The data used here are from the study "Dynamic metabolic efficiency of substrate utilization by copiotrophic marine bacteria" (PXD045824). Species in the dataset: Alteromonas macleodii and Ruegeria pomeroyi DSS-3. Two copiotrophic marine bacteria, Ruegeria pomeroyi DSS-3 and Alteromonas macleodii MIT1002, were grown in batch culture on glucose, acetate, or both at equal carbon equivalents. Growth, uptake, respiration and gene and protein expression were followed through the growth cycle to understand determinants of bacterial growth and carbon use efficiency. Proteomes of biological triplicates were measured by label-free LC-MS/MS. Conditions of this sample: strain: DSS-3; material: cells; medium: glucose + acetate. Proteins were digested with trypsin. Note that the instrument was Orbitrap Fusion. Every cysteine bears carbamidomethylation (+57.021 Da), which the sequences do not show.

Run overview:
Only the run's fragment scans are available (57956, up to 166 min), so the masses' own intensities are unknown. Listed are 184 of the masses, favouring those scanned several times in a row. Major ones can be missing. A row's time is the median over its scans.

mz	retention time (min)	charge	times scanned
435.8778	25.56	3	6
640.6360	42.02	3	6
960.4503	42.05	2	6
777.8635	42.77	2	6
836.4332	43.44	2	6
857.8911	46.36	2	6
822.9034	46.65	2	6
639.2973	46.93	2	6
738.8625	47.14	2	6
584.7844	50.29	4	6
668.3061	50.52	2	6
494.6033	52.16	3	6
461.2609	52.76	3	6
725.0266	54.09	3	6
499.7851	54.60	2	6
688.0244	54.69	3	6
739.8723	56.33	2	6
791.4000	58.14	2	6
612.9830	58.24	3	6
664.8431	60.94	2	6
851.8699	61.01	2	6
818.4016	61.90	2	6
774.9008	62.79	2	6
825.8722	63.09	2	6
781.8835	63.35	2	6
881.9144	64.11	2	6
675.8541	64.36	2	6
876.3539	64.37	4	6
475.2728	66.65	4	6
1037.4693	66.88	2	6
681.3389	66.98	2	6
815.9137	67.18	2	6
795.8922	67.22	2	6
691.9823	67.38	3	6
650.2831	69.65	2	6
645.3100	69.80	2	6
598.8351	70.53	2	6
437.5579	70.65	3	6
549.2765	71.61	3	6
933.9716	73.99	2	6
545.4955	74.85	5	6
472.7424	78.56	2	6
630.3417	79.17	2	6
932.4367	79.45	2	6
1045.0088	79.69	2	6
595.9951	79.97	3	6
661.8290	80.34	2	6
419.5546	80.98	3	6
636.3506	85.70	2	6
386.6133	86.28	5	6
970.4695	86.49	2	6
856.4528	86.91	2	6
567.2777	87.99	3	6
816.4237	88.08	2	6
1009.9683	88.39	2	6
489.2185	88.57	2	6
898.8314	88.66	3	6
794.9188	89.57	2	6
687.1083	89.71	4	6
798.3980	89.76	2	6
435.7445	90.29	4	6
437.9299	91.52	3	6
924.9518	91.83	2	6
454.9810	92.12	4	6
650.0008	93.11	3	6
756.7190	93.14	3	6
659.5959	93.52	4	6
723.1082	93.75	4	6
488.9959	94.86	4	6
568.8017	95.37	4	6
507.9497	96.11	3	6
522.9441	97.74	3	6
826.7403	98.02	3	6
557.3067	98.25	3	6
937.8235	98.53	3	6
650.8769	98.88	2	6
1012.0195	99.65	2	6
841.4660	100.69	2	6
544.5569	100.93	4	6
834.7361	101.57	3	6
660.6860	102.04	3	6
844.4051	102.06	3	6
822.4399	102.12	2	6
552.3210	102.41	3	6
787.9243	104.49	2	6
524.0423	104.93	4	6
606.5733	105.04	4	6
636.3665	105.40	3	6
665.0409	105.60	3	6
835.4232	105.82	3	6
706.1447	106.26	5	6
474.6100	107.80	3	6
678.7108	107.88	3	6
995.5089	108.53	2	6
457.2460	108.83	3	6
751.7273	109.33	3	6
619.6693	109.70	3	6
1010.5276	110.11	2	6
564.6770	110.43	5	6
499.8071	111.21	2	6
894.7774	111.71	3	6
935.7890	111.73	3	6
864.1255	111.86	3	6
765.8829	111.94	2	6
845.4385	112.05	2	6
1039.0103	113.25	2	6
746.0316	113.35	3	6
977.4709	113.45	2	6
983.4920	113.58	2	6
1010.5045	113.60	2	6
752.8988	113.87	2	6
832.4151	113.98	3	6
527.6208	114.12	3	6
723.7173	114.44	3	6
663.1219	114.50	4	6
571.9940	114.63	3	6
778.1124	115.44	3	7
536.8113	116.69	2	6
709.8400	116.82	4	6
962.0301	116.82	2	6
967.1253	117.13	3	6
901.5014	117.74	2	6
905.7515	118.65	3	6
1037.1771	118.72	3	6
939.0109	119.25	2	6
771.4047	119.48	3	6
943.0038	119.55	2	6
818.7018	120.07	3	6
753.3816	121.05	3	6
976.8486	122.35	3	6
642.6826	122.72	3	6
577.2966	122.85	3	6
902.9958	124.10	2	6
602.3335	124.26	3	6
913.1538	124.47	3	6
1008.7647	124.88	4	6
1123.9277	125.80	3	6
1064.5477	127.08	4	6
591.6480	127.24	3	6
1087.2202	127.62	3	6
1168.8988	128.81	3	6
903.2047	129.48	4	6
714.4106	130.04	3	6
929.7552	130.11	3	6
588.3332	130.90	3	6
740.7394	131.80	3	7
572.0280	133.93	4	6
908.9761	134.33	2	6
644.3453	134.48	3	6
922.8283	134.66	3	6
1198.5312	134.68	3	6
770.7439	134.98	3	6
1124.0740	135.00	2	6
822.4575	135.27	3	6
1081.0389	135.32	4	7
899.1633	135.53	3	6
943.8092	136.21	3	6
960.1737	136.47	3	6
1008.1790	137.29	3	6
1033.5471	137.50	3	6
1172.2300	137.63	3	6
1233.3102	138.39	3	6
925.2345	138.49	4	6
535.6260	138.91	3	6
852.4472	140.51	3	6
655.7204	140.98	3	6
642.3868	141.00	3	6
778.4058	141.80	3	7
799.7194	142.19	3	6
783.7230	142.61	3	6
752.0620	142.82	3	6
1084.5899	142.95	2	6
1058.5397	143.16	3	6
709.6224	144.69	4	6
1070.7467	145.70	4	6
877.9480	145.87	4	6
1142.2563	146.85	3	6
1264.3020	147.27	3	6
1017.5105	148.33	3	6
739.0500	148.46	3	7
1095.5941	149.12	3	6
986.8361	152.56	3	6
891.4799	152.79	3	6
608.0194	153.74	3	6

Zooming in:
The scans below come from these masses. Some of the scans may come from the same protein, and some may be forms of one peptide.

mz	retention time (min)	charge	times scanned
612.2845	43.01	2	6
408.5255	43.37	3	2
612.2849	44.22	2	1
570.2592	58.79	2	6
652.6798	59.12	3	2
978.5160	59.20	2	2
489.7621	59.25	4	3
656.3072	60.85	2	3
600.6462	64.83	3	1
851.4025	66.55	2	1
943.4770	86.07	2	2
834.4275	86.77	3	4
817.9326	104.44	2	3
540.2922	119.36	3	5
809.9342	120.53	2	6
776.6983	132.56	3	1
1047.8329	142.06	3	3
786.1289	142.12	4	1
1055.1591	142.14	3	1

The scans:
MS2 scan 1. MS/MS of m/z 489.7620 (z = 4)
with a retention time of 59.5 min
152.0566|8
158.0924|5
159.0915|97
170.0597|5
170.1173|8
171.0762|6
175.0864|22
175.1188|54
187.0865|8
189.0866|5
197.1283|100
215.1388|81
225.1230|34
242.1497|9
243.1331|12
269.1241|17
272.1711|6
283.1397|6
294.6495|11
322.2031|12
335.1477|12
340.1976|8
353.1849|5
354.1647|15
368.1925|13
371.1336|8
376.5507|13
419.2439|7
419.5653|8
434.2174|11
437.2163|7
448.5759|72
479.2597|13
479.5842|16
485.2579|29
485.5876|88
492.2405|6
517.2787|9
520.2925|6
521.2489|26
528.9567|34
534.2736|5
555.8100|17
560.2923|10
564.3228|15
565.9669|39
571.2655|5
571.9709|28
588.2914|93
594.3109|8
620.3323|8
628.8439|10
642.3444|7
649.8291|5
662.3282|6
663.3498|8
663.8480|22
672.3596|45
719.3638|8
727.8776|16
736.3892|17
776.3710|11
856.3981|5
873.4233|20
Matched peaks:
175.1188	y1 +R
322.2031	y5²⁺
215.1388	y5³⁺
564.3228	y9²⁺
376.5507	y9³⁺
628.8439	y10²⁺ +E
419.5653	y10³⁺
672.3596	y11²⁺ +S
448.5759	y11³⁺
736.3892	y12²⁺ +Q
528.9567	y13³⁺ +L
571.9709	y14³⁺ +E
243.1331	b2 +EI
485.2579	b4 +EL
158.0924	y1-NH3
520.2925	y8-NH3²⁺
555.8100	y9-NH3²⁺
620.3323	y10-NH3²⁺
663.3498	y11-H2O²⁺
663.8480	y11-NH3²⁺
727.8776	y12-NH3²⁺
225.1230	b2-H2O
354.1647	b3-H2O
242.1497	int. LQ
Suggested sequence: EIELQSEAQREQALRR - confident, 99%

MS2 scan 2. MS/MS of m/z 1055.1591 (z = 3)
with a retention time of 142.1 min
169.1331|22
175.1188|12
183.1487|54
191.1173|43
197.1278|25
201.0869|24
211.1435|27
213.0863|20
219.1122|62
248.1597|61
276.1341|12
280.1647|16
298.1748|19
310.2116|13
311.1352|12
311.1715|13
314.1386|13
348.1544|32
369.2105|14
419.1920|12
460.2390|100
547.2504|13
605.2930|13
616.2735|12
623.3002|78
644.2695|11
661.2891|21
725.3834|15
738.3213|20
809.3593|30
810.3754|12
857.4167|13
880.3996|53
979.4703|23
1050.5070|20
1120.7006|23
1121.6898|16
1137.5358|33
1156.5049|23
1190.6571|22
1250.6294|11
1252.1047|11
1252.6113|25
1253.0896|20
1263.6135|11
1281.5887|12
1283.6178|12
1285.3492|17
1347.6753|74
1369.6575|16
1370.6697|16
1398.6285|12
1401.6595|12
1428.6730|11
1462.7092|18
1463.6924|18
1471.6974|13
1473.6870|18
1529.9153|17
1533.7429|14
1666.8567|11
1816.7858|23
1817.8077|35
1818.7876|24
Matched peaks: -
Suggested sequence: no reliable match

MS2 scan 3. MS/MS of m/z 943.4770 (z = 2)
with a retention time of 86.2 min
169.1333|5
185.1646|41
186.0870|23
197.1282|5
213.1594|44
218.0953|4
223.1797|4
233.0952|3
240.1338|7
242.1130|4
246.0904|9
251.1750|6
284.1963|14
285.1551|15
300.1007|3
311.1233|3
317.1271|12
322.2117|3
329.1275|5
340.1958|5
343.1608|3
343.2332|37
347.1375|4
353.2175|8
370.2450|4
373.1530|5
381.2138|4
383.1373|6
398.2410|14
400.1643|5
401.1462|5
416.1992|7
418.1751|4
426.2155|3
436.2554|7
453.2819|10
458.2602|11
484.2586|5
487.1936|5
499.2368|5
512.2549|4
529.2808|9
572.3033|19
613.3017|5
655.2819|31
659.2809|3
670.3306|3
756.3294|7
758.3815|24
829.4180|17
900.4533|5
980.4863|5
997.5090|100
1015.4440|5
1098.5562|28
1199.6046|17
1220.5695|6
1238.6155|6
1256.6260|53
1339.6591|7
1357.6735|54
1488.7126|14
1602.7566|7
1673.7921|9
Matched peaks:
343.2332	y3 +PVK
458.2602	y4 +D
572.3033	y5 +N
758.3815	y6 +W
829.4180	y7 +A
900.4533	y8 +A
997.5090	y9 +P
1098.5562	y10 +T
1199.6046	y11 +T
1256.6260	y12 +G
1357.6735	y13 +T
1488.7126	y14 +M
1602.7566	y15 +N
1673.7921	y16 +A
213.1594	b2 +IV
284.1963	b3 +A
398.2410	b4 +N
529.2808	b5 +M
980.4863	y9-NH3
1238.6155	y12-H2O
1339.6591	y13-H2O
381.2138	b4-NH3
512.2549	b5-NH3
613.3017	b6-NH3
185.1646	a2
370.2450	a4
169.1333	int. PV-CO
186.0870	int. AN
197.1282	int. PV
218.0953	int. NM-CO
233.0952	int. MT
240.1338	int. PAA
246.0904	int. NM
285.1551	int. VAN
317.1271	int. ANM
329.1275	int. NMT-H2O
347.1375	int. NMT
418.1751	int. ANMT
426.2155	int. PAAW
487.1936	int. AWND
655.2819	int. PAAWND
Suggested sequence: IVANMTGTTPAAWNDPVK - confident, 99%

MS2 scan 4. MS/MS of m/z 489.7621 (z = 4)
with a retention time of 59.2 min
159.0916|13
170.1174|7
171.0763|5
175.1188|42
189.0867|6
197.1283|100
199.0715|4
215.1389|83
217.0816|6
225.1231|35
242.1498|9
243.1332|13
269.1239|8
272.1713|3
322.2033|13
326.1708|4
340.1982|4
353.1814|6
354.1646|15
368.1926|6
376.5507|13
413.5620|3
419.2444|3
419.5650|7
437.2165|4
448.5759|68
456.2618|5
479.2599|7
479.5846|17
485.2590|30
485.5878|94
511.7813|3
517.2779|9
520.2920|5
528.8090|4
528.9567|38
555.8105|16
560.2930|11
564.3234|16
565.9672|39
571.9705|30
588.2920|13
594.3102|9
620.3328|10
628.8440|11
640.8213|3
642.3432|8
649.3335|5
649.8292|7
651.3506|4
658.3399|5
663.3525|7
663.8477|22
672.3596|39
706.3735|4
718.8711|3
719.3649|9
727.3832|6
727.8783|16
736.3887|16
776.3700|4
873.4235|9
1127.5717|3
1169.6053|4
The same precursor as scan 1 and at about the same time. Recurring here: that scan's y9³⁺, y10²⁺, y10³⁺, y11²⁺, y11³⁺, y12²⁺, y13³⁺ and y14³⁺.
Matched peaks:
175.1188	y1 +R
322.2033	y5²⁺
215.1389	y5³⁺
528.8090	y8²⁺ +QRE
564.3234	y9²⁺ +A
376.5507	y9³⁺
628.8440	y10²⁺ +E
419.5650	y10³⁺
672.3596	y11²⁺ +S
448.5759	y11³⁺
736.3887	y12²⁺ +Q
528.9567	y13³⁺ +L
571.9705	y14³⁺ +E
243.1332	b2 +EI
485.2590	b4 +EL
456.2618	y7-NH3²⁺
520.2920	y8-NH3²⁺
555.8105	y9-NH3²⁺
620.3328	y10-NH3²⁺
663.3525	y11-H2O²⁺
663.8477	y11-NH3²⁺
727.3832	y12-H2O²⁺
727.8783	y12-NH3²⁺
225.1231	b2-H2O
354.1646	b3-H2O
189.0867	int. SE-CO
199.0715	int. SE-H2O
217.0816	int. SE
242.1498	int. LQ
Suggested sequence: EIELQSEAQREQALRR - confident, 99%

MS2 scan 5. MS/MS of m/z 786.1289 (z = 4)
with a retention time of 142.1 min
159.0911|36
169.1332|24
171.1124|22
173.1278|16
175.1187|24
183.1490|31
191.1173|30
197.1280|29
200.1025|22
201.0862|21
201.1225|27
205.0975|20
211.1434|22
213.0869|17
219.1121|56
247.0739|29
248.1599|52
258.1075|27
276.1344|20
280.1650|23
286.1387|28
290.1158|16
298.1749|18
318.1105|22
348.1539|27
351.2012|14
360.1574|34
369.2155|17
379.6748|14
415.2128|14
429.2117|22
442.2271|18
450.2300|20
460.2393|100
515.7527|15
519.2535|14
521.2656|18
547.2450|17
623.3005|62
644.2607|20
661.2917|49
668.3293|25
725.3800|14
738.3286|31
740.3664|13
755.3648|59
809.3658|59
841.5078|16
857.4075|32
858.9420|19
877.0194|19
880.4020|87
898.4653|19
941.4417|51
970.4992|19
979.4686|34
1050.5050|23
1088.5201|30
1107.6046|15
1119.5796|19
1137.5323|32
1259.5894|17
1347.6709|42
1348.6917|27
Matched peaks:
248.1599	y2 +TK
460.2393	y4 +PD
623.3005	y5 +Y
738.3286	y6 +D
809.3658	y7 +A
880.4020	y8 +A
979.4686	y9 +V
1050.5050	y10 +A
1137.5323	y11 +S
1347.6709	y13 +PL
219.1121	b2 +FA
348.1539	b3 +E
547.2450	b6 +AGA
661.2917	b7 +N
857.4075	b9 +PV
970.4992	b10 +I
442.2271	y4-H2O
644.2607	b7-NH3
191.1173	a2
519.2535	a6
169.1332	int. PV-CO
171.1124	int. AV
173.1278	int. LS-CO
183.1490	int. PL-CO
197.1280	int. PV
200.1025	int. AGA
201.0862	int. AE
201.1225	int. LS
205.0975	int. GF
211.1434	int. PL
213.0869	int. DP
258.1075	int. EAG
276.1344	int. GFA
280.1650	int. PLS-H2O
290.1158	int. TMG
298.1749	int. PLS
318.1105	int. MAD
Suggested sequence: FAEAGANPVITMGFAMADPLSAVAADYPDTK - confident, 99%

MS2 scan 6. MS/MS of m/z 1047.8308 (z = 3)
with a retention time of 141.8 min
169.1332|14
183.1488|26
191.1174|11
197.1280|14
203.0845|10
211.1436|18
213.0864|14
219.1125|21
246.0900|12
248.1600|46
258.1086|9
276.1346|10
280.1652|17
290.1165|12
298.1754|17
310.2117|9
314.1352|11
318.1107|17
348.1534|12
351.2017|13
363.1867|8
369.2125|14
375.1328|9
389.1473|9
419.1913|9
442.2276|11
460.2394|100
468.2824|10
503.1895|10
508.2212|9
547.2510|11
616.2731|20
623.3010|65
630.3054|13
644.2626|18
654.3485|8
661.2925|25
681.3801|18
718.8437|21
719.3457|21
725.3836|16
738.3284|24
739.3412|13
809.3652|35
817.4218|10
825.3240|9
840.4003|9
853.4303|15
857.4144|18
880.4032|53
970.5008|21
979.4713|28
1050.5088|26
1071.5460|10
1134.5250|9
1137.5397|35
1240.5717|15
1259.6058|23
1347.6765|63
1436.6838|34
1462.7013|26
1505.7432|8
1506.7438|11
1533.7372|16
Same neutral mass as scan 5, in a different charge state and at about the same time. Recurring here: scan 5's y5, y6, y7, y8, y9, y10, y11 and y13.
Matched peaks:
248.1600	y2 +TK
363.1867	y3 +D
460.2394	y4 +P
623.3010	y5 +Y
738.3284	y6 +D
809.3652	y7 +A
880.4032	y8 +A
979.4713	y9 +V
1050.5088	y10 +A
1137.5397	y11 +S
1347.6765	y13 +PL
1462.7013	y14 +D
1533.7372	y15 +A
219.1125	b2 +FA
348.1534	b3 +E
419.1913	b4 +A
547.2510	b6 +GA
661.2925	b7 +N
857.4144	b9 +PV
970.5008	b10 +I
1071.5460	b11 +T
1259.6058	b13 +MG
442.2276	y4-H2O
1134.5250	y22-NH3²⁺
644.2626	b7-NH3
191.1174	a2
169.1332	int. PV-CO
183.1488	int. PL-CO
197.1280	int. PV
203.0845	int. AM
211.1436	int. PL
213.0864	int. DP
258.1086	int. EAG
276.1346	int. GFA
280.1652	int. PLS-H2O
290.1165	int. TMG
298.1754	int. PLS
310.2117	int. PVI
314.1352	int. PDT
318.1107	int. MAD
369.2125	int. PLSA
389.1473	int. AMAD
468.2824	int. PLSAV
Suggested sequence: FAEAGANPVITMGFAMADPLSAVAADYPDTK - confident, 99%

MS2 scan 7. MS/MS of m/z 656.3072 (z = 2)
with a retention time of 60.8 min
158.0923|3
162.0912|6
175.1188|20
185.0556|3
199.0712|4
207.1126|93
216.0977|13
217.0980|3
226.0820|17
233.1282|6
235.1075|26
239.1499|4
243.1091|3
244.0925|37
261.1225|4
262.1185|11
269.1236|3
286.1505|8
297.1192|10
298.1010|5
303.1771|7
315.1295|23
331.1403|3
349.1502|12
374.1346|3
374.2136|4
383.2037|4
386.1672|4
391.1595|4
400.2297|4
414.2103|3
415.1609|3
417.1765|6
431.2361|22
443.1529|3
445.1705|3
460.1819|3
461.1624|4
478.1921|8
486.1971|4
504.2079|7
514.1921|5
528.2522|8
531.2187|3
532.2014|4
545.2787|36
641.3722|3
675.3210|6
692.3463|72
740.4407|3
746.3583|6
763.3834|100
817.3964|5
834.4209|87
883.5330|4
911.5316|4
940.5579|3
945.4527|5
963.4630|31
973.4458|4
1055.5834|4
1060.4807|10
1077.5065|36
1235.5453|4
Matched peaks:
175.1188	y1 +R
303.1771	y2 +Q
374.2136	y3 +A
431.2361	y4 +G
545.2787	y5 +N
692.3463	y6 +F
763.3834	y7 +A
834.4209	y8 +A
963.4630	y9 +E
1077.5065	y10 +N
235.1075	b2 +SF
349.1502	b3 +N
478.1921	b4 +E
158.0923	y1-NH3
286.1505	y2-NH3
414.2103	y4-NH3
528.2522	y5-NH3
675.3210	y6-NH3
746.3583	y7-NH3
817.3964	y8-NH3
945.4527	y9-H2O
1060.4807	y10-NH3
217.0980	b2-H2O
331.1403	b3-H2O
460.1819	b4-H2O
461.1624	b4-NH3
531.2187	b5-H2O
532.2014	b5-NH3
207.1126	a2
216.0977	int. NE-CO
226.0820	int. NE-H2O
243.1091	int. NGA
244.0925	int. NE
262.1185	int. FN
297.1192	int. NEA-H2O
315.1295	int. NEA
386.1672	int. NEAA
391.1595	int. FNE
Suggested sequence: SFNEAAFNGAQR - confident, 99%
Probable co-eluting peptide: VRDSIVAGIPAGR, 2+, precursor 655.88. Ions: y4 400.2297, y7 641.3722, y8 740.4407, b9 911.5316, y10 940.5579, y11 1055.5834

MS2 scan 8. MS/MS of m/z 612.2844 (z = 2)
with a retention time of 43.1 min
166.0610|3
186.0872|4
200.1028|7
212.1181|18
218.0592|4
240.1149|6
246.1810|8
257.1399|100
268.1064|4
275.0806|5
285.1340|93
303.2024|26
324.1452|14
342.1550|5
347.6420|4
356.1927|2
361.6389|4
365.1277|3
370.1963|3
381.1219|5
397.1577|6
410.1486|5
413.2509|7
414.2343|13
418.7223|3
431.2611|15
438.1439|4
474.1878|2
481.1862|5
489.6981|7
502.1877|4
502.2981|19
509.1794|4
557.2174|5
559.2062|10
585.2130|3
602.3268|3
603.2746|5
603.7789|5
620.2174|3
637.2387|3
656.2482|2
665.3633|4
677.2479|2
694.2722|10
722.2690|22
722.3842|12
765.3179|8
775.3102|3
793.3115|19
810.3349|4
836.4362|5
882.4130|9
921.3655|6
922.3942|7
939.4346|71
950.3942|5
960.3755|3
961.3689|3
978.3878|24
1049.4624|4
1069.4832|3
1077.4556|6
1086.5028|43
Matched peaks:
246.1810	y2 +VK
303.2024	y3 +G
431.2611	y4 +Q
502.2981	y5 +A
665.3633	y6 +Y
722.3842	y7 +G
882.4130	y8 +C
939.4346	y9 +G
1086.5028	y10 +F
285.1340	b2 +HF
342.1550	b3 +G
502.1877	b4 +C
559.2062	b5 +G
722.2690	b6 +Y
361.6389	b6²⁺
793.3115	b7 +A
397.1577	b7²⁺
921.3655	b8 +Q
978.3878	b9 +G
489.6981	b9²⁺
1077.4556	b10 +V
413.2509	y4-H2O
414.2343	y4-NH3
1069.4832	y10-NH3
324.1452	b3-H2O
960.3755	b9-H2O
961.3689	b9-NH3
481.1862	b9-NH3²⁺
257.1399	a2
474.1878	a4
694.2722	a6
765.3179	a7
950.3942	a9
1049.4624	a10
603.2746	precursor-H2O²⁺
186.0872	int. QG
200.1028	int. AQ
218.0592	int. GC
275.0806	int. GCG
356.1927	int. AQGV
365.1277	int. FGC
381.1219	int. CGY
438.1439	int. GCGY
603.7789	precursor-H2O²⁺ 13C
Suggested sequence: HFGCGYAQGVK - confident, 99%

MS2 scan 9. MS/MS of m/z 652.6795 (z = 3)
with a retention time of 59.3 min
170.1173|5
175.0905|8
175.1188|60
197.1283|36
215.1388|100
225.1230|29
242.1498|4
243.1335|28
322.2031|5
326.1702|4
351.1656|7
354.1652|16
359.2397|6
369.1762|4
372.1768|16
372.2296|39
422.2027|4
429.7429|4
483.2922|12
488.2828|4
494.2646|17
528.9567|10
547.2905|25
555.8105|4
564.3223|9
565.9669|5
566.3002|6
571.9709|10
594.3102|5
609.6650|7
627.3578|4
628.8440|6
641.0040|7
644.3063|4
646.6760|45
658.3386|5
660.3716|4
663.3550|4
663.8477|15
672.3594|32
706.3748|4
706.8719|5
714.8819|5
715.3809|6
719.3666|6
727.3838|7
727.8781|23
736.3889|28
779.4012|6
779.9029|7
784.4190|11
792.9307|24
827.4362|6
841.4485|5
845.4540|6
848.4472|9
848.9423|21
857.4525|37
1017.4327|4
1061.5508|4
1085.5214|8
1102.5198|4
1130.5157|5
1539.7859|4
Same neutral mass as scan 1, in a different charge state and at about the same time. Recurring here: scan 1's y1, y5²⁺, y9²⁺, y10²⁺, y11²⁺, y12²⁺, y13³⁺ and y14³⁺.
Matched peaks:
175.1188	y1 +R
322.2031	y5²⁺
564.3223	y9²⁺
628.8440	y10²⁺ +E
672.3594	y11²⁺ +S
736.3889	y12²⁺ +Q
792.9307	y13²⁺ +L
528.9567	y13³⁺
857.4525	y14²⁺ +E
571.9709	y14³⁺
609.6650	y15³⁺ +I
243.1335	b2 +EI
372.1768	b3 +E
555.8105	y9-NH3²⁺
663.3550	y11-H2O²⁺
663.8477	y11-NH3²⁺
727.3838	y12-H2O²⁺
727.8781	y12-NH3²⁺
784.4190	y13-NH3²⁺
848.4472	y14-H2O²⁺
848.9423	y14-NH3²⁺
225.1230	b2-H2O
354.1652	b3-H2O
215.1388	a2
646.6760	precursor-H2O³⁺
242.1498	int. LQ
Suggested sequence: EIELQSEAQREQALRR - confident, 99%

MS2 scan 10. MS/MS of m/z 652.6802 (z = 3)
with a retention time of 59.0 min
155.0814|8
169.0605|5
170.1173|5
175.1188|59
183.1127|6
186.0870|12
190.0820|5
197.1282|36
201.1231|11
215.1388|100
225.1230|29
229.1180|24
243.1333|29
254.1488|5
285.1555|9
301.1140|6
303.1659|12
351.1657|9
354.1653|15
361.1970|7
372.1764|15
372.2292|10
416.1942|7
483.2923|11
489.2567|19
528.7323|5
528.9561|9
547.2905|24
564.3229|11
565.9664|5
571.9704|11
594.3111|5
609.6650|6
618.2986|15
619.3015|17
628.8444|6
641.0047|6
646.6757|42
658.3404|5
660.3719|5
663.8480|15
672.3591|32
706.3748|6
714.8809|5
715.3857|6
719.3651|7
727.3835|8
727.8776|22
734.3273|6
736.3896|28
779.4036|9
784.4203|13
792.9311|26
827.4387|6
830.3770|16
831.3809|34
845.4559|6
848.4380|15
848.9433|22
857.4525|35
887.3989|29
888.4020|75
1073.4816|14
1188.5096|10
The same neutral mass as scan 1, at another charge. The peaks in common include that scan's b2, y1, y9²⁺, y10²⁺, y11²⁺, y12²⁺, y13³⁺ and y14³⁺.
Matched peaks:
175.1188	y1 +R
564.3229	y9²⁺
628.8444	y10²⁺ +E
672.3591	y11²⁺ +S
736.3896	y12²⁺ +Q
792.9311	y13²⁺ +L
528.9561	y13³⁺
857.4525	y14²⁺ +E
571.9704	y14³⁺
609.6650	y15³⁺ +I
243.1333	b2 +EI
372.1764	b3 +E
663.8480	y11-NH3²⁺
727.3835	y12-H2O²⁺
727.8776	y12-NH3²⁺
784.4203	y13-NH3²⁺
848.9433	y14-NH3²⁺
225.1230	b2-H2O
354.1653	b3-H2O
215.1388	a2
646.6757	precursor-H2O³⁺
Suggested sequence: EIELQSEAQREQALRR - fairly confident, 90%

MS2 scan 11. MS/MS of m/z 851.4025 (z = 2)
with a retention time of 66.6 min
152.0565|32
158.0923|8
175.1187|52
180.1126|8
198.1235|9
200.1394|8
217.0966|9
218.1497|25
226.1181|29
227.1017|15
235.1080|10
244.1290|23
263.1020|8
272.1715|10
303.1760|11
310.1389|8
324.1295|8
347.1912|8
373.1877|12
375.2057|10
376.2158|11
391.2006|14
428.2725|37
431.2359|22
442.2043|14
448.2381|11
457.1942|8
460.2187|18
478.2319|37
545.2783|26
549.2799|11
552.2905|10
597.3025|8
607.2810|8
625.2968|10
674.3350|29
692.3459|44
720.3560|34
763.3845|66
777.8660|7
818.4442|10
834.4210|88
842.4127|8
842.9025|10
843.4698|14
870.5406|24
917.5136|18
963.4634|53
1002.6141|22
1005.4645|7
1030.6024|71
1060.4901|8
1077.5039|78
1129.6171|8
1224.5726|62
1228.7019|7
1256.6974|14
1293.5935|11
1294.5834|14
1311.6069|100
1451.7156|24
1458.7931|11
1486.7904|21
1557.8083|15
Against scan 7, the neutral mass is about 390.19 Da heavier. Recurring here: that scan's y2, y4, y5, y6, y7, y8, y9 and y10. Shifted by that mass: scan 7's b2 to 625.2968 (b5 here).
Matched peaks:
175.1187	y1 +R
303.1760	y2 +Q
431.2359	y4 +GA
545.2783	y5 +N
692.3459	y6 +F
763.3845	y7 +A
834.4210	y8 +A
963.4634	y9 +E
1077.5039	y10 +N
1224.5726	y11 +F
1311.6069	y12 +S
720.3560	y13²⁺ +K
777.8660	y14²⁺ +D
263.1020	b2 +FD
391.2006	b3 +K
478.2319	b4 +S
625.2968	b5 +F
158.0923	y1-NH3
1293.5935	y12-H2O
1294.5834	y12-NH3
373.1877	b3-H2O
460.2187	b4-H2O
607.2810	b5-H2O
235.1080	a2
597.3025	a5
244.1290	int. DK
Suggested sequence: FDKSFNEAAFNGAQR - confident, 99%

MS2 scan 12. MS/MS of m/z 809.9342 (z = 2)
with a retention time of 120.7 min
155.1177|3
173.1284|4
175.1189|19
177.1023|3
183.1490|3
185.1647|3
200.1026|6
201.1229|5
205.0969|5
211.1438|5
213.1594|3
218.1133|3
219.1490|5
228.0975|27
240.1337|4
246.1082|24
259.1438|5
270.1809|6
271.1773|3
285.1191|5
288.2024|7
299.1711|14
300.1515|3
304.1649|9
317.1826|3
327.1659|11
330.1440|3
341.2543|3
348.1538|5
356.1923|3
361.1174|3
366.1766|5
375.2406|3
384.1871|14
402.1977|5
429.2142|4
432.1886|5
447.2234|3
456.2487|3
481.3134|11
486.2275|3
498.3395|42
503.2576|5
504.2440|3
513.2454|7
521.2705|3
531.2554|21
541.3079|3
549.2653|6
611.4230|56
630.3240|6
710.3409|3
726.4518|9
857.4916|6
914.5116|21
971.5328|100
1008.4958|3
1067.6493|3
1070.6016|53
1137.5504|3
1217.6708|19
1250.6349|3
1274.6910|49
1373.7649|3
Matched peaks:
175.1189	y1 +R
288.2024	y2 +I
498.3395	y4 +PL
611.4230	y5 +I
726.4518	y6 +D
857.4916	y7 +M
914.5116	y8 +G
971.5328	y9 +G
1070.6016	y10 +V
1217.6708	y11 +F
1274.6910	y12 +G
1373.7649	y13 +V
246.1082	b3 +SGT
402.1977	b5 +VG
549.2653	b6 +F
271.1773	y2-NH3
481.3134	y4-NH3
228.0975	b3-H2O
327.1659	b4-H2O
384.1871	b5-H2O
531.2554	b6-H2O
630.3240	b7-H2O
218.1133	a3
521.2705	a6
173.1284	int. TV-CO
177.1023	int. GF-CO
183.1490	int. IP-CO
201.1229	int. TV
205.0969	int. GF
211.1438	int. IP
304.1649	int. VGF
361.1174	int. GGMD
Suggested sequence: SGTVGFVGGMDIPLIR - confident, 99%

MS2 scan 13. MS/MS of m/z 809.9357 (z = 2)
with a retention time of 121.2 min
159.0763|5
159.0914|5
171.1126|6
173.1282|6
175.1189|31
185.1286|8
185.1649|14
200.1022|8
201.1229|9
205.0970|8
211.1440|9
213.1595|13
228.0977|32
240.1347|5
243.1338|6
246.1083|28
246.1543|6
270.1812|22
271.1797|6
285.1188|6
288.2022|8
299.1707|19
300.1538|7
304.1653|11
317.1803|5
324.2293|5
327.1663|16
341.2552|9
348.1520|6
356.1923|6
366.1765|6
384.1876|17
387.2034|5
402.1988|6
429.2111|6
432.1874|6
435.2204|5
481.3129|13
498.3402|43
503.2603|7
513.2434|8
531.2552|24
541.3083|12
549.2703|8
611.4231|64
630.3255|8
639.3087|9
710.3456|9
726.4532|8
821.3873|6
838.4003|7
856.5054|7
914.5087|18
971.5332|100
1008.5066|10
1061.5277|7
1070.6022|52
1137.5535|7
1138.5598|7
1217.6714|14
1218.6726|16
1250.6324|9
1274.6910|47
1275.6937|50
Same precursor as scan 12. The peaks in common include that scan's y4, y5, y6, y8, y9, y10, y11 and y12.
Matched peaks:
175.1189	y1 +R
288.2022	y2 +I
498.3402	y4 +PL
611.4231	y5 +I
726.4532	y6 +D
914.5087	y8 +GM
971.5332	y9 +G
1070.6022	y10 +V
1217.6714	y11 +F
1274.6910	y12 +G
246.1083	b3 +SGT
402.1988	b5 +VG
549.2703	b6 +F
271.1797	y2-NH3
481.3129	y4-NH3
228.0977	b3-H2O
327.1663	b4-H2O
384.1876	b5-H2O
531.2552	b6-H2O
630.3255	b7-H2O
159.0763	int. GT
173.1282	int. TV-CO
201.1229	int. TV
205.0970	int. GF
211.1440	int. IP
304.1653	int. VGF
324.2293	int. IPL
1218.6726	y11 13C
1275.6937	y12 13C
Suggested sequence: SGTVGFVGGMDIPLIR - confident, 99%

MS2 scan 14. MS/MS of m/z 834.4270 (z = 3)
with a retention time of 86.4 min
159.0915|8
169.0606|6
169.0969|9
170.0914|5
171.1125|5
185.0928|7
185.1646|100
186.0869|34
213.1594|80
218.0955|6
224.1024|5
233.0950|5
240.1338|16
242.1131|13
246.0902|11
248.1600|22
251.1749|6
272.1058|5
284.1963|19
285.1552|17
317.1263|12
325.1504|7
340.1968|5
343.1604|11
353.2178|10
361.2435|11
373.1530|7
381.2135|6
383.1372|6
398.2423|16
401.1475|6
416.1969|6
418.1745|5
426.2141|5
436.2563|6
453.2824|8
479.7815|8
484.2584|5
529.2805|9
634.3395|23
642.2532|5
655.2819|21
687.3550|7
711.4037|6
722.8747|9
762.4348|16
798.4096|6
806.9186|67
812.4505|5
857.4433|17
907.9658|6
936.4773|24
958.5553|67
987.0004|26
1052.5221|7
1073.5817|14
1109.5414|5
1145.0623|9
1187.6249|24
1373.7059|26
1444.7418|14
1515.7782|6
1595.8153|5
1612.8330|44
Against scan 3, this peptide measures about 615.32 Da heavier. The peaks in common include that scan's b2, b3, b4 and b5. Moved by the same mass: scan 3's y3 to 958.5553 (y9 here), y4 to 1073.5817 (y10 here), y5 to 1187.6249 (y11 here), y6 to 1373.7059 (y12 here), y7 to 1444.7418 (y13 here).
Matched peaks:
248.1600	y2 +TK
361.2435	y3 +L
634.3395	y6 +GSE
762.4348	y7 +K
958.5553	y9 +PV
479.7815	y9²⁺
1073.5817	y10 +D
1187.6249	y11 +N
1373.7059	y12 +W
1444.7418	y13 +A
722.8747	y13²⁺
1515.7782	y14 +A
1612.8330	y15 +P
806.9186	y15²⁺
857.4433	y16²⁺ +T
907.9658	y17²⁺ +T
936.4773	y18²⁺ +G
987.0004	y19²⁺ +T
1052.5221	y20²⁺ +M
1109.5414	y21²⁺ +N
1145.0623	y22²⁺ +A
213.1594	b2 +IV
284.1963	b3 +A
398.2423	b4 +N
529.2805	b5 +M
687.3550	b7 +TG
1595.8153	y15-NH3
798.4096	y15-NH3²⁺
381.2135	b4-NH3
185.1646	a2
169.0969	int. PA
171.1125	int. VA
186.0869	int. AN
218.0955	int. NM-CO
233.0950	int. MT
240.1338	int. PAA
246.0902	int. NM
285.1552	int. VAN
317.1263	int. ANM
416.1969	int. VANM
418.1745	int. ANMT
426.2141	int. PAAW
655.2819	int. PAAWND
159.0915	Imm-W
Suggested sequence: IVANMTGTTPAAWNDPVKGSELTK - confident, 99%

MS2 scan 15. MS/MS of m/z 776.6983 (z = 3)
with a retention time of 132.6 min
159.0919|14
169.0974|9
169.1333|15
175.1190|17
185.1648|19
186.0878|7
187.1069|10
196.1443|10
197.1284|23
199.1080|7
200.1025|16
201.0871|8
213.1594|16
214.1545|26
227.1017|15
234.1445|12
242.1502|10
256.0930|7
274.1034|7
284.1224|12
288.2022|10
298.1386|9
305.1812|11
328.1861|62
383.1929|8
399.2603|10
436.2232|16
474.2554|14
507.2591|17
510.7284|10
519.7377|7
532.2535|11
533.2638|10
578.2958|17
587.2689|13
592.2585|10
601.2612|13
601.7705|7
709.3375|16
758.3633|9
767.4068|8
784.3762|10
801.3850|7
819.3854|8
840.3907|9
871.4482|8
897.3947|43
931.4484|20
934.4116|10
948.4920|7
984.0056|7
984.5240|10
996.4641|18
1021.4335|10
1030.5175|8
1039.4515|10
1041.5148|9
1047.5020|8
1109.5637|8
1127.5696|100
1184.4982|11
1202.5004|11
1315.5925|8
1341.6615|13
Matched peaks:
234.1445	y2 +SK
305.1812	y3 +A
436.2232	y4 +M
507.2591	y5 +A
578.2958	y6 +A
709.3375	y7 +M
897.3947	y9 +GM
996.4641	y10 +V
1109.5637	y11 +L
242.1502	b2 +QI
383.1929	b7-H2O²⁺
1039.4515	b10-NH3
519.7377	b10-H2O²⁺
1202.5004	b11-NH3
601.2612	b11-H2O²⁺
1315.5925	b12-NH3
214.1545	a2
256.0930	int. EGS-H2O
274.1034	int. EGS
Suggested sequence: QIGFAEHEGSYLVGMMAAMASK - confident, 99%
Probable co-eluting peptide: VLDVPVFYFPAMR, 2+, precursor 777.41. Ions: y1 175.1190, b2 213.1594, b3 328.1861, y6 784.3762, y7 931.4484, y8 1030.5175, y9 1127.5696, y11 1341.6615

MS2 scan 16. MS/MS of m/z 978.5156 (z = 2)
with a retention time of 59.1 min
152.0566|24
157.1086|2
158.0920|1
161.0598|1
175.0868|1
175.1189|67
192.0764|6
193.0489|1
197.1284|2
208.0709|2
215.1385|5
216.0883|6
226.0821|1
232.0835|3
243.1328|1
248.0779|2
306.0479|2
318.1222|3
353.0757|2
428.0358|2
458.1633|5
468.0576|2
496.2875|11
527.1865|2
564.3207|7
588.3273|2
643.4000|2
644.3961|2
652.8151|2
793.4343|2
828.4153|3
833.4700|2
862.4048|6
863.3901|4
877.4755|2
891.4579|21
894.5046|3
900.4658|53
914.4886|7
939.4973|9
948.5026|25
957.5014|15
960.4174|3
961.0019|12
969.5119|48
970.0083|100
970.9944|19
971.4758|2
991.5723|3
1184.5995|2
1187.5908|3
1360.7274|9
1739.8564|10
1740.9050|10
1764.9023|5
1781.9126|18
The same neutral mass as scan 9, in a different charge state and at about the same time. The peaks in common include scan 9's b2, y1 and y9²⁺.
Matched peaks:
175.1189	y1 +R
643.4000	y5
564.3207	y9²⁺
243.1328	b2 +EI
1184.5995	b10
1781.9126	b15
891.4579	b15²⁺
157.1086	y1-H2O
158.0920	y1-NH3
1764.9023	b15-NH3
215.1385	a2
969.5119	precursor-H2O²⁺
970.0083	precursor-NH3²⁺
Suggested sequence: EIELQSEAQREQALRR - fairly confident, 90%

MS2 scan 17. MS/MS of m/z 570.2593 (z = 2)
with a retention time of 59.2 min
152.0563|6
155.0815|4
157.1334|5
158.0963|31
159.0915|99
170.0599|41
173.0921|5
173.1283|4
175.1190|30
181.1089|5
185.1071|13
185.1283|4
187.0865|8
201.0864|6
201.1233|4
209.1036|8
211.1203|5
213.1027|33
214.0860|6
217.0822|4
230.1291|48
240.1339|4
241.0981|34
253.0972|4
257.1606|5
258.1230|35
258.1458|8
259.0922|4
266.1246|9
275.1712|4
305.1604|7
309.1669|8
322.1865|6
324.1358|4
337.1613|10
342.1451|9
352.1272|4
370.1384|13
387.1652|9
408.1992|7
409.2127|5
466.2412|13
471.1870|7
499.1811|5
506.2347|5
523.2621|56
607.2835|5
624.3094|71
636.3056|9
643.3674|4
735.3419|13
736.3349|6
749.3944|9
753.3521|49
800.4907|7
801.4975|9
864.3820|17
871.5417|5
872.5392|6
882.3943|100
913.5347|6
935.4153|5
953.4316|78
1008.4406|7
Matched peaks:
175.1190	y1 +R
322.1865	y2 +F
466.2412	y4 +GS
523.2621	y5 +G
624.3094	y6 +T
753.3521	y7 +E
882.3943	y8 +E
953.4316	y9 +A
258.1230	b2 +WA
387.1652	b3 +E
305.1604	y2-NH3
506.2347	y5-NH3
607.2835	y6-NH3
735.3419	y7-H2O
864.3820	y8-H2O
935.4153	y9-H2O
230.1291	a2
173.0921	int. AE-CO
201.0864	int. AE
259.0922	int. EE
159.0915	Imm-W
Suggested sequence: WAEETGGSFR - confident, 99%

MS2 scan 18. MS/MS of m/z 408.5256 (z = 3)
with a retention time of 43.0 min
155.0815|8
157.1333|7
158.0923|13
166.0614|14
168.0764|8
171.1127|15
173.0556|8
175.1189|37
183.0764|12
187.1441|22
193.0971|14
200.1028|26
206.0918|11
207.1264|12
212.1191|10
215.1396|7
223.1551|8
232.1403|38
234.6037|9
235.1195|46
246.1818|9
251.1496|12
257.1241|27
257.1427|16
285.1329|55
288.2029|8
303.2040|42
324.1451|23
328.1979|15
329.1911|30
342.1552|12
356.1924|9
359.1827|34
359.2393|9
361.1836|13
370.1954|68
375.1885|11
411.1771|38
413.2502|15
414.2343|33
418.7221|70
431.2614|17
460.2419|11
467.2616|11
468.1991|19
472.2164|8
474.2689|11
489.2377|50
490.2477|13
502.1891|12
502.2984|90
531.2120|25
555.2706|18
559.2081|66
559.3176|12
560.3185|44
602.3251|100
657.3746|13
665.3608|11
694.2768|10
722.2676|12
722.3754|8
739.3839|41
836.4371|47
The same neutral mass as scan 8, in a different charge state and at about the same time. The peaks in common include that scan's b5, b6, y2, y3, y4, y5, y6 and y7.
Matched peaks:
246.1818	y2 +VK
303.2040	y3 +G
431.2614	y4 +Q
502.2984	y5 +A
665.3608	y6 +Y
722.3754	y7 +G
285.1329	b2 +HF
342.1552	b3 +G
502.1891	b4 +C
559.2081	b5 +G
722.2676	b6 +Y
413.2502	y4-H2O
414.2343	y4-NH3
324.1451	b3-H2O
257.1427	a2
531.2120	a5
694.2768	a6
257.1241	int. AQG
356.1924	int. AQGV
Suggested sequence: HFGCGYAQGVK - confident, 99%
Probable co-eluting peptide: LGDTPHLQEGR, 3+, precursor 408.21. Ions: b2 171.1127, y1 175.1189, y2 232.1403, y3 361.1836, y4 489.2377, y5 602.3251, y6 739.3839, y7 836.4371

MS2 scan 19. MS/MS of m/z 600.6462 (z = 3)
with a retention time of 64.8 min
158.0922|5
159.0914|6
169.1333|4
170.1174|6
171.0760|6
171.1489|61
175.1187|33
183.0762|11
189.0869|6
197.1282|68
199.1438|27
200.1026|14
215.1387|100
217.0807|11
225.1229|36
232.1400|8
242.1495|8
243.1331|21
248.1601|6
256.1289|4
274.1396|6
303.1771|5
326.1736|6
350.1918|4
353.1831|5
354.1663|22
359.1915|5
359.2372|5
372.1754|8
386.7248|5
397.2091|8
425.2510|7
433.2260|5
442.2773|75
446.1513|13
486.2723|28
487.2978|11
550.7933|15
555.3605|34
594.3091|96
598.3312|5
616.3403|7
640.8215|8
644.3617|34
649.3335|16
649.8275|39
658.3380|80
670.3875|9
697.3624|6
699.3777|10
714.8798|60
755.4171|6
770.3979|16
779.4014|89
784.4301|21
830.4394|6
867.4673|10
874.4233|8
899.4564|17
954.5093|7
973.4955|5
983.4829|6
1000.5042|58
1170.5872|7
Against scan 16, this peptide measures about 156.10 Da lighter. The peaks in common include scan 16's b2 and y1. Moved by the same mass, divided by the ion's charge: scan 16's y5 to 487.2978 (y4 here), y9²⁺ to 486.2723 (y8²⁺ here).
Matched peaks:
175.1187	y1 +R
359.2372	y3 +AL
487.2978	y4 +Q
616.3403	y5 +E
386.7248	y6²⁺ +R
486.2723	y8²⁺ +AQ
550.7933	y9²⁺ +E
594.3091	y10²⁺ +S
658.3380	y11²⁺ +Q
714.8798	y12²⁺ +L
779.4014	y13²⁺ +E
243.1331	b2 +EI
372.1754	b3 +E
158.0922	y1-NH3
598.3312	y5-H2O
755.4171	y6-NH3
954.5093	y8-NH3
1170.5872	y10-NH3
649.3335	y11-H2O²⁺
649.8275	y11-NH3²⁺
770.3979	y13-H2O²⁺
225.1229	b2-H2O
354.1663	b3-H2O
215.1387	a2
189.0869	int. SE-CO
200.1026	int. AQ
217.0807	int. SE
242.1495	int. LQ
Suggested sequence: EIELQSEAQREQALR - confident, 99%
Probable co-eluting peptide: VVTDNDIPLGR, 2+, precursor 599.82. Ions: b2 199.1438, y2 232.1400, y4 442.2773, y5 555.3605, y6 670.3875, y7 784.4301, y8 899.4564, y9 1000.5042

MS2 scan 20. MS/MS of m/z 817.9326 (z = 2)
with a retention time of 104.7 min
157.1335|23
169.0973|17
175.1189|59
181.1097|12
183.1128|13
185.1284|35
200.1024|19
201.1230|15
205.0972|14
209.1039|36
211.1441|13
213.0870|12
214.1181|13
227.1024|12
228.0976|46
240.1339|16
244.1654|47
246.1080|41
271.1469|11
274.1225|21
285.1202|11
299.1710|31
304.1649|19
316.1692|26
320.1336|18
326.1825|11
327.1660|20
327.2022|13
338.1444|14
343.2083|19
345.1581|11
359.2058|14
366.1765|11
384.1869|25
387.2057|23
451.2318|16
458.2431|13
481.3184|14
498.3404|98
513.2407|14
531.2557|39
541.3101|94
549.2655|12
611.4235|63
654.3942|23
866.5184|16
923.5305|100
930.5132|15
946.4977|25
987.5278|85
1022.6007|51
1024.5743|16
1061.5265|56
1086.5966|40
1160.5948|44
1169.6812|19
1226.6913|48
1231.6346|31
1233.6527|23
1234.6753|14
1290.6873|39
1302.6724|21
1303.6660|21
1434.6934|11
Relative to scan 13, the neutral mass is about 15.99 Da heavier. The peaks in common include that scan's b3, b6, y1, y4 and y5. Shifted by that mass: that scan's y8 to 930.5132, y9 to 987.5278, y10 to 1086.5966, y12 to 1290.6873.
Matched peaks:
175.1189	y1 +R
498.3404	y4 +PLI
611.4235	y5 +I
930.5132	y8 +GM[+15.9949]D
987.5278	y9 +G
1086.5966	y10 +V
1290.6873	y12 +GF
246.1080	b3 +SGT
549.2655	b6 +VGF
923.5305	y9-CH4SO
1022.6007	y10-CH4SO
1226.6913	y12-CH4SO
228.0976	b3-H2O
327.1660	b4-H2O
384.1869	b5-H2O
531.2557	b6-H2O
214.1181	int. VGG
304.1649	int. VGF
Suggested sequence: SGTVGFVGGM[+15.9949]DIPLIR - confident, 99%

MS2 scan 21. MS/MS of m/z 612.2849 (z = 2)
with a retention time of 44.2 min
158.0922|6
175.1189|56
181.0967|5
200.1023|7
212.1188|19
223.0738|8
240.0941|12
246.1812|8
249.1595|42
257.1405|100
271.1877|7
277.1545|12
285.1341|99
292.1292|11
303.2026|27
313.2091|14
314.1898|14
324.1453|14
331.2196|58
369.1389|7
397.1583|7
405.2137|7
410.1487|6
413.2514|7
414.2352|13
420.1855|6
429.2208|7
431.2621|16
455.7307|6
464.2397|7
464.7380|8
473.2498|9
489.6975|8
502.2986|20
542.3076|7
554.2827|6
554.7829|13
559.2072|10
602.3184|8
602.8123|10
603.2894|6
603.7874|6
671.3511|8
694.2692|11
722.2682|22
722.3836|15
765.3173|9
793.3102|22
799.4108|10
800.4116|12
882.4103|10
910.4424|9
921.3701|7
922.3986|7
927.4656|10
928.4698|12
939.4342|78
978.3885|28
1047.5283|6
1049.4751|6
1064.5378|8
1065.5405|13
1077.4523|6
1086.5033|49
Same neutral mass as scan 18, at another charge. Recurring here: that scan's b2, b5, b6, y2, y3, y4, y5 and y7.
Matched peaks:
246.1812	y2 +VK
303.2026	y3 +G
431.2621	y4 +Q
502.2986	y5 +A
722.3836	y7 +GY
882.4103	y8 +C
939.4342	y9 +G
1086.5033	y10 +F
285.1341	b2 +HF
559.2072	b5 +GCG
722.2682	b6 +Y
793.3102	b7 +A
397.1583	b7²⁺
921.3701	b8 +Q
978.3885	b9 +G
489.6975	b9²⁺
1077.4523	b10 +V
413.2514	y4-H2O
414.2352	y4-NH3
324.1453	b3-H2O
257.1405	a2
765.3173	a7
200.1023	int. AQ
292.1292	int. GYA
420.1855	int. GYAQ
Suggested sequence: HFGCGYAQGVK - confident, 99%

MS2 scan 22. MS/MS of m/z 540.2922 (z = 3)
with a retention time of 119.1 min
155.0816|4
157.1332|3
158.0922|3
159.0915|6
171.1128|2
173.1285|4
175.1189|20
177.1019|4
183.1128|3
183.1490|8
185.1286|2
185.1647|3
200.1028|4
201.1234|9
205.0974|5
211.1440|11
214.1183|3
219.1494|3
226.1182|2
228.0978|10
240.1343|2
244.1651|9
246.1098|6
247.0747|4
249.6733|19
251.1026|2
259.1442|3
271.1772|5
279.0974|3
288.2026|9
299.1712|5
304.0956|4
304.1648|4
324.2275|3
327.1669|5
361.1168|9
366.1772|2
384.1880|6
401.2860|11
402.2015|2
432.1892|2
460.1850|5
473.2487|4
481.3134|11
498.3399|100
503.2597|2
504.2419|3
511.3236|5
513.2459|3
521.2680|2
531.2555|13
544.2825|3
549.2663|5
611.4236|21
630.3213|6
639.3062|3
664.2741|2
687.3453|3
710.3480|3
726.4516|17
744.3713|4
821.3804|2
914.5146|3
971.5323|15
Same neutral mass as scan 12, at another charge, but 2 min earlier. Shared peaks include scan 12's b6, y1, y2, y4, y5, y6, y8 and y9.
Matched peaks:
175.1189	y1 +R
288.2026	y2 +I
401.2860	y3 +L
498.3399	y4 +P
249.6733	y4²⁺
611.4236	y5 +I
726.4516	y6 +D
914.5146	y8 +GM
971.5323	y9 +G
246.1098	b3 +SGT
402.2015	b5 +VG
549.2663	b6 +F
158.0922	y1-NH3
271.1772	y2-NH3
481.3134	y4-NH3
228.0978	b3-H2O
327.1669	b4-H2O
384.1880	b5-H2O
531.2555	b6-H2O
630.3213	b7-H2O
687.3453	b8-H2O
744.3713	b9-H2O
521.2680	a6
173.1285	int. TV-CO
177.1019	int. GF-CO
183.1128	int. TV-H2O
183.1490	int. IP-CO
201.1234	int. TV
205.0974	int. GF
211.1440	int. IP
214.1183	int. VGG
247.0747	int. MD
304.0956	int. GMD
304.1648	int. VGF
324.2275	int. IPL
361.1168	int. GGMD
Suggested sequence: SGTVGFVGGMDIPLIR - confident, 99%

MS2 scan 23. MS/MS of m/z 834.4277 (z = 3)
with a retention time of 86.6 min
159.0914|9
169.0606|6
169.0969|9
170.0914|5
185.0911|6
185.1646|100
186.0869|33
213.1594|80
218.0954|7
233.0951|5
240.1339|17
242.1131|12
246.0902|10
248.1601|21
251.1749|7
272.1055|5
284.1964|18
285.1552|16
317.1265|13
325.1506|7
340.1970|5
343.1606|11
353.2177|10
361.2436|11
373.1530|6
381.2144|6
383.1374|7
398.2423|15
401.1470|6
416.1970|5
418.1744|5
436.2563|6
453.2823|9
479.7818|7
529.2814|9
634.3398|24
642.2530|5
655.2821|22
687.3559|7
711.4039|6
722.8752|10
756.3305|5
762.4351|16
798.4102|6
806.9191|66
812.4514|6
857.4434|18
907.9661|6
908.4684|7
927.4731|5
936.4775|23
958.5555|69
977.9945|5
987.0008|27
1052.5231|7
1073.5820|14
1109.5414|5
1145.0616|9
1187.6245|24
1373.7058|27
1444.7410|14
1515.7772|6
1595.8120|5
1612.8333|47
Same precursor as scan 14 and at about the same time. Shared peaks include scan 14's y15²⁺, y16²⁺, y17²⁺, y18²⁺, y19²⁺, y20²⁺, y21²⁺ and y22²⁺.
Matched peaks:
248.1601	y2 +TK
361.2436	y3 +L
634.3398	y6 +GSE
762.4351	y7 +K
958.5555	y9 +PV
479.7818	y9²⁺
1073.5820	y10 +D
1187.6245	y11 +N
1373.7058	y12 +W
1444.7410	y13 +A
722.8752	y13²⁺
1515.7772	y14 +A
1612.8333	y15 +P
806.9191	y15²⁺
857.4434	y16²⁺ +T
907.9661	y17²⁺ +T
936.4775	y18²⁺ +G
987.0008	y19²⁺ +T
1052.5231	y20²⁺ +M
1109.5414	y21²⁺ +N
1145.0616	y22²⁺ +A
213.1594	b2 +IV
284.1964	b3 +A
398.2423	b4 +N
529.2814	b5 +M
1595.8120	y15-NH3
798.4102	y15-NH3²⁺
927.4731	y18-H2O²⁺
977.9945	y19-H2O²⁺
381.2144	b4-NH3
185.1646	a2
169.0969	int. PA
186.0869	int. AN
218.0954	int. NM-CO
233.0951	int. MT
240.1339	int. PAA
246.0902	int. NM
285.1552	int. VAN
317.1265	int. ANM
416.1970	int. VANM
418.1744	int. ANMT
655.2821	int. PAAWND
159.0914	Imm-W
908.4684	y17²⁺ 13C
Suggested sequence: IVANMTGTTPAAWNDPVKGSELTK - confident, 99%

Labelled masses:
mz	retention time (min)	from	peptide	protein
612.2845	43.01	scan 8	HFGCGYAQGVK	Sugar ABC transporter, periplasmic sugar-binding protein (Q5LXG2)
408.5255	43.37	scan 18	HFGCGYAQGVK	Sugar ABC transporter, periplasmic sugar-binding protein (Q5LXG2)
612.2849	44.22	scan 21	HFGCGYAQGVK	Sugar ABC transporter, periplasmic sugar-binding protein (Q5LXG2)
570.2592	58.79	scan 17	WAEETGGSFR	Sugar ABC transporter, periplasmic sugar-binding protein (Q5LXG2)
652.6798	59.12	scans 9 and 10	EIELQSEAQREQALRR	Sugar ABC transporter, periplasmic sugar-binding protein (Q5LXG2)
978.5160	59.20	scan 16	EIELQSEAQREQALRR	Sugar ABC transporter, periplasmic sugar-binding protein (Q5LXG2)
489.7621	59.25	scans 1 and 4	EIELQSEAQREQALRR	Sugar ABC transporter, periplasmic sugar-binding protein (Q5LXG2)
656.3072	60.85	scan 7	SFNEAAFNGAQR	Sugar ABC transporter, periplasmic sugar-binding protein (Q5LXG2)
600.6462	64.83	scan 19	EIELQSEAQREQALR	Sugar ABC transporter, periplasmic sugar-binding protein (Q5LXG2)
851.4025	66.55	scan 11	FDKSFNEAAFNGAQR	Sugar ABC transporter, periplasmic sugar-binding protein (Q5LXG2)
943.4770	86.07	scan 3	IVANMTGTTPAAWNDPVK	Sugar ABC transporter, periplasmic sugar-binding protein (Q5LXG2)
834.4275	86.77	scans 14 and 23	IVANMTGTTPAAWNDPVKGSELTK	Sugar ABC transporter, periplasmic sugar-binding protein (Q5LXG2)
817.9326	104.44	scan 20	SGTVGFVGGM[+15.9949]DIPLIR	Sugar ABC transporter, periplasmic sugar-binding protein (Q5LXG2)
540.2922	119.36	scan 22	SGTVGFVGGMDIPLIR	Sugar ABC transporter, periplasmic sugar-binding protein (Q5LXG2)
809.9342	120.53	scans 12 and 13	SGTVGFVGGMDIPLIR	Sugar ABC transporter, periplasmic sugar-binding protein (Q5LXG2)
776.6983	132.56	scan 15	QIGFAEHEGSYLVGMMAAMASK	Sugar ABC transporter, periplasmic sugar-binding protein (Q5LXG2)
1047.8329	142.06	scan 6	FAEAGANPVITMGFAMADPLSAVAADYPDTK	Sugar ABC transporter, periplasmic sugar-binding protein (Q5LXG2)
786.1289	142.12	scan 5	FAEAGANPVITMGFAMADPLSAVAADYPDTK	Sugar ABC transporter, periplasmic sugar-binding protein (Q5LXG2)
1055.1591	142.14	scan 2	unknown	-

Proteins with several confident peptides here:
- Scans 1, 3, 4, 5, 6, 7, 8, 9, 10, 11, 12, 13, 14, 15, 16, 17, 18, 19, 20, 21, 22 and 23: 11 peptides of Sugar ABC transporter, periplasmic sugar-binding protein (SPO0379, Q5LXG2). These scans cover residues 35-106, 122-170 and 178-201 of its 332 residues.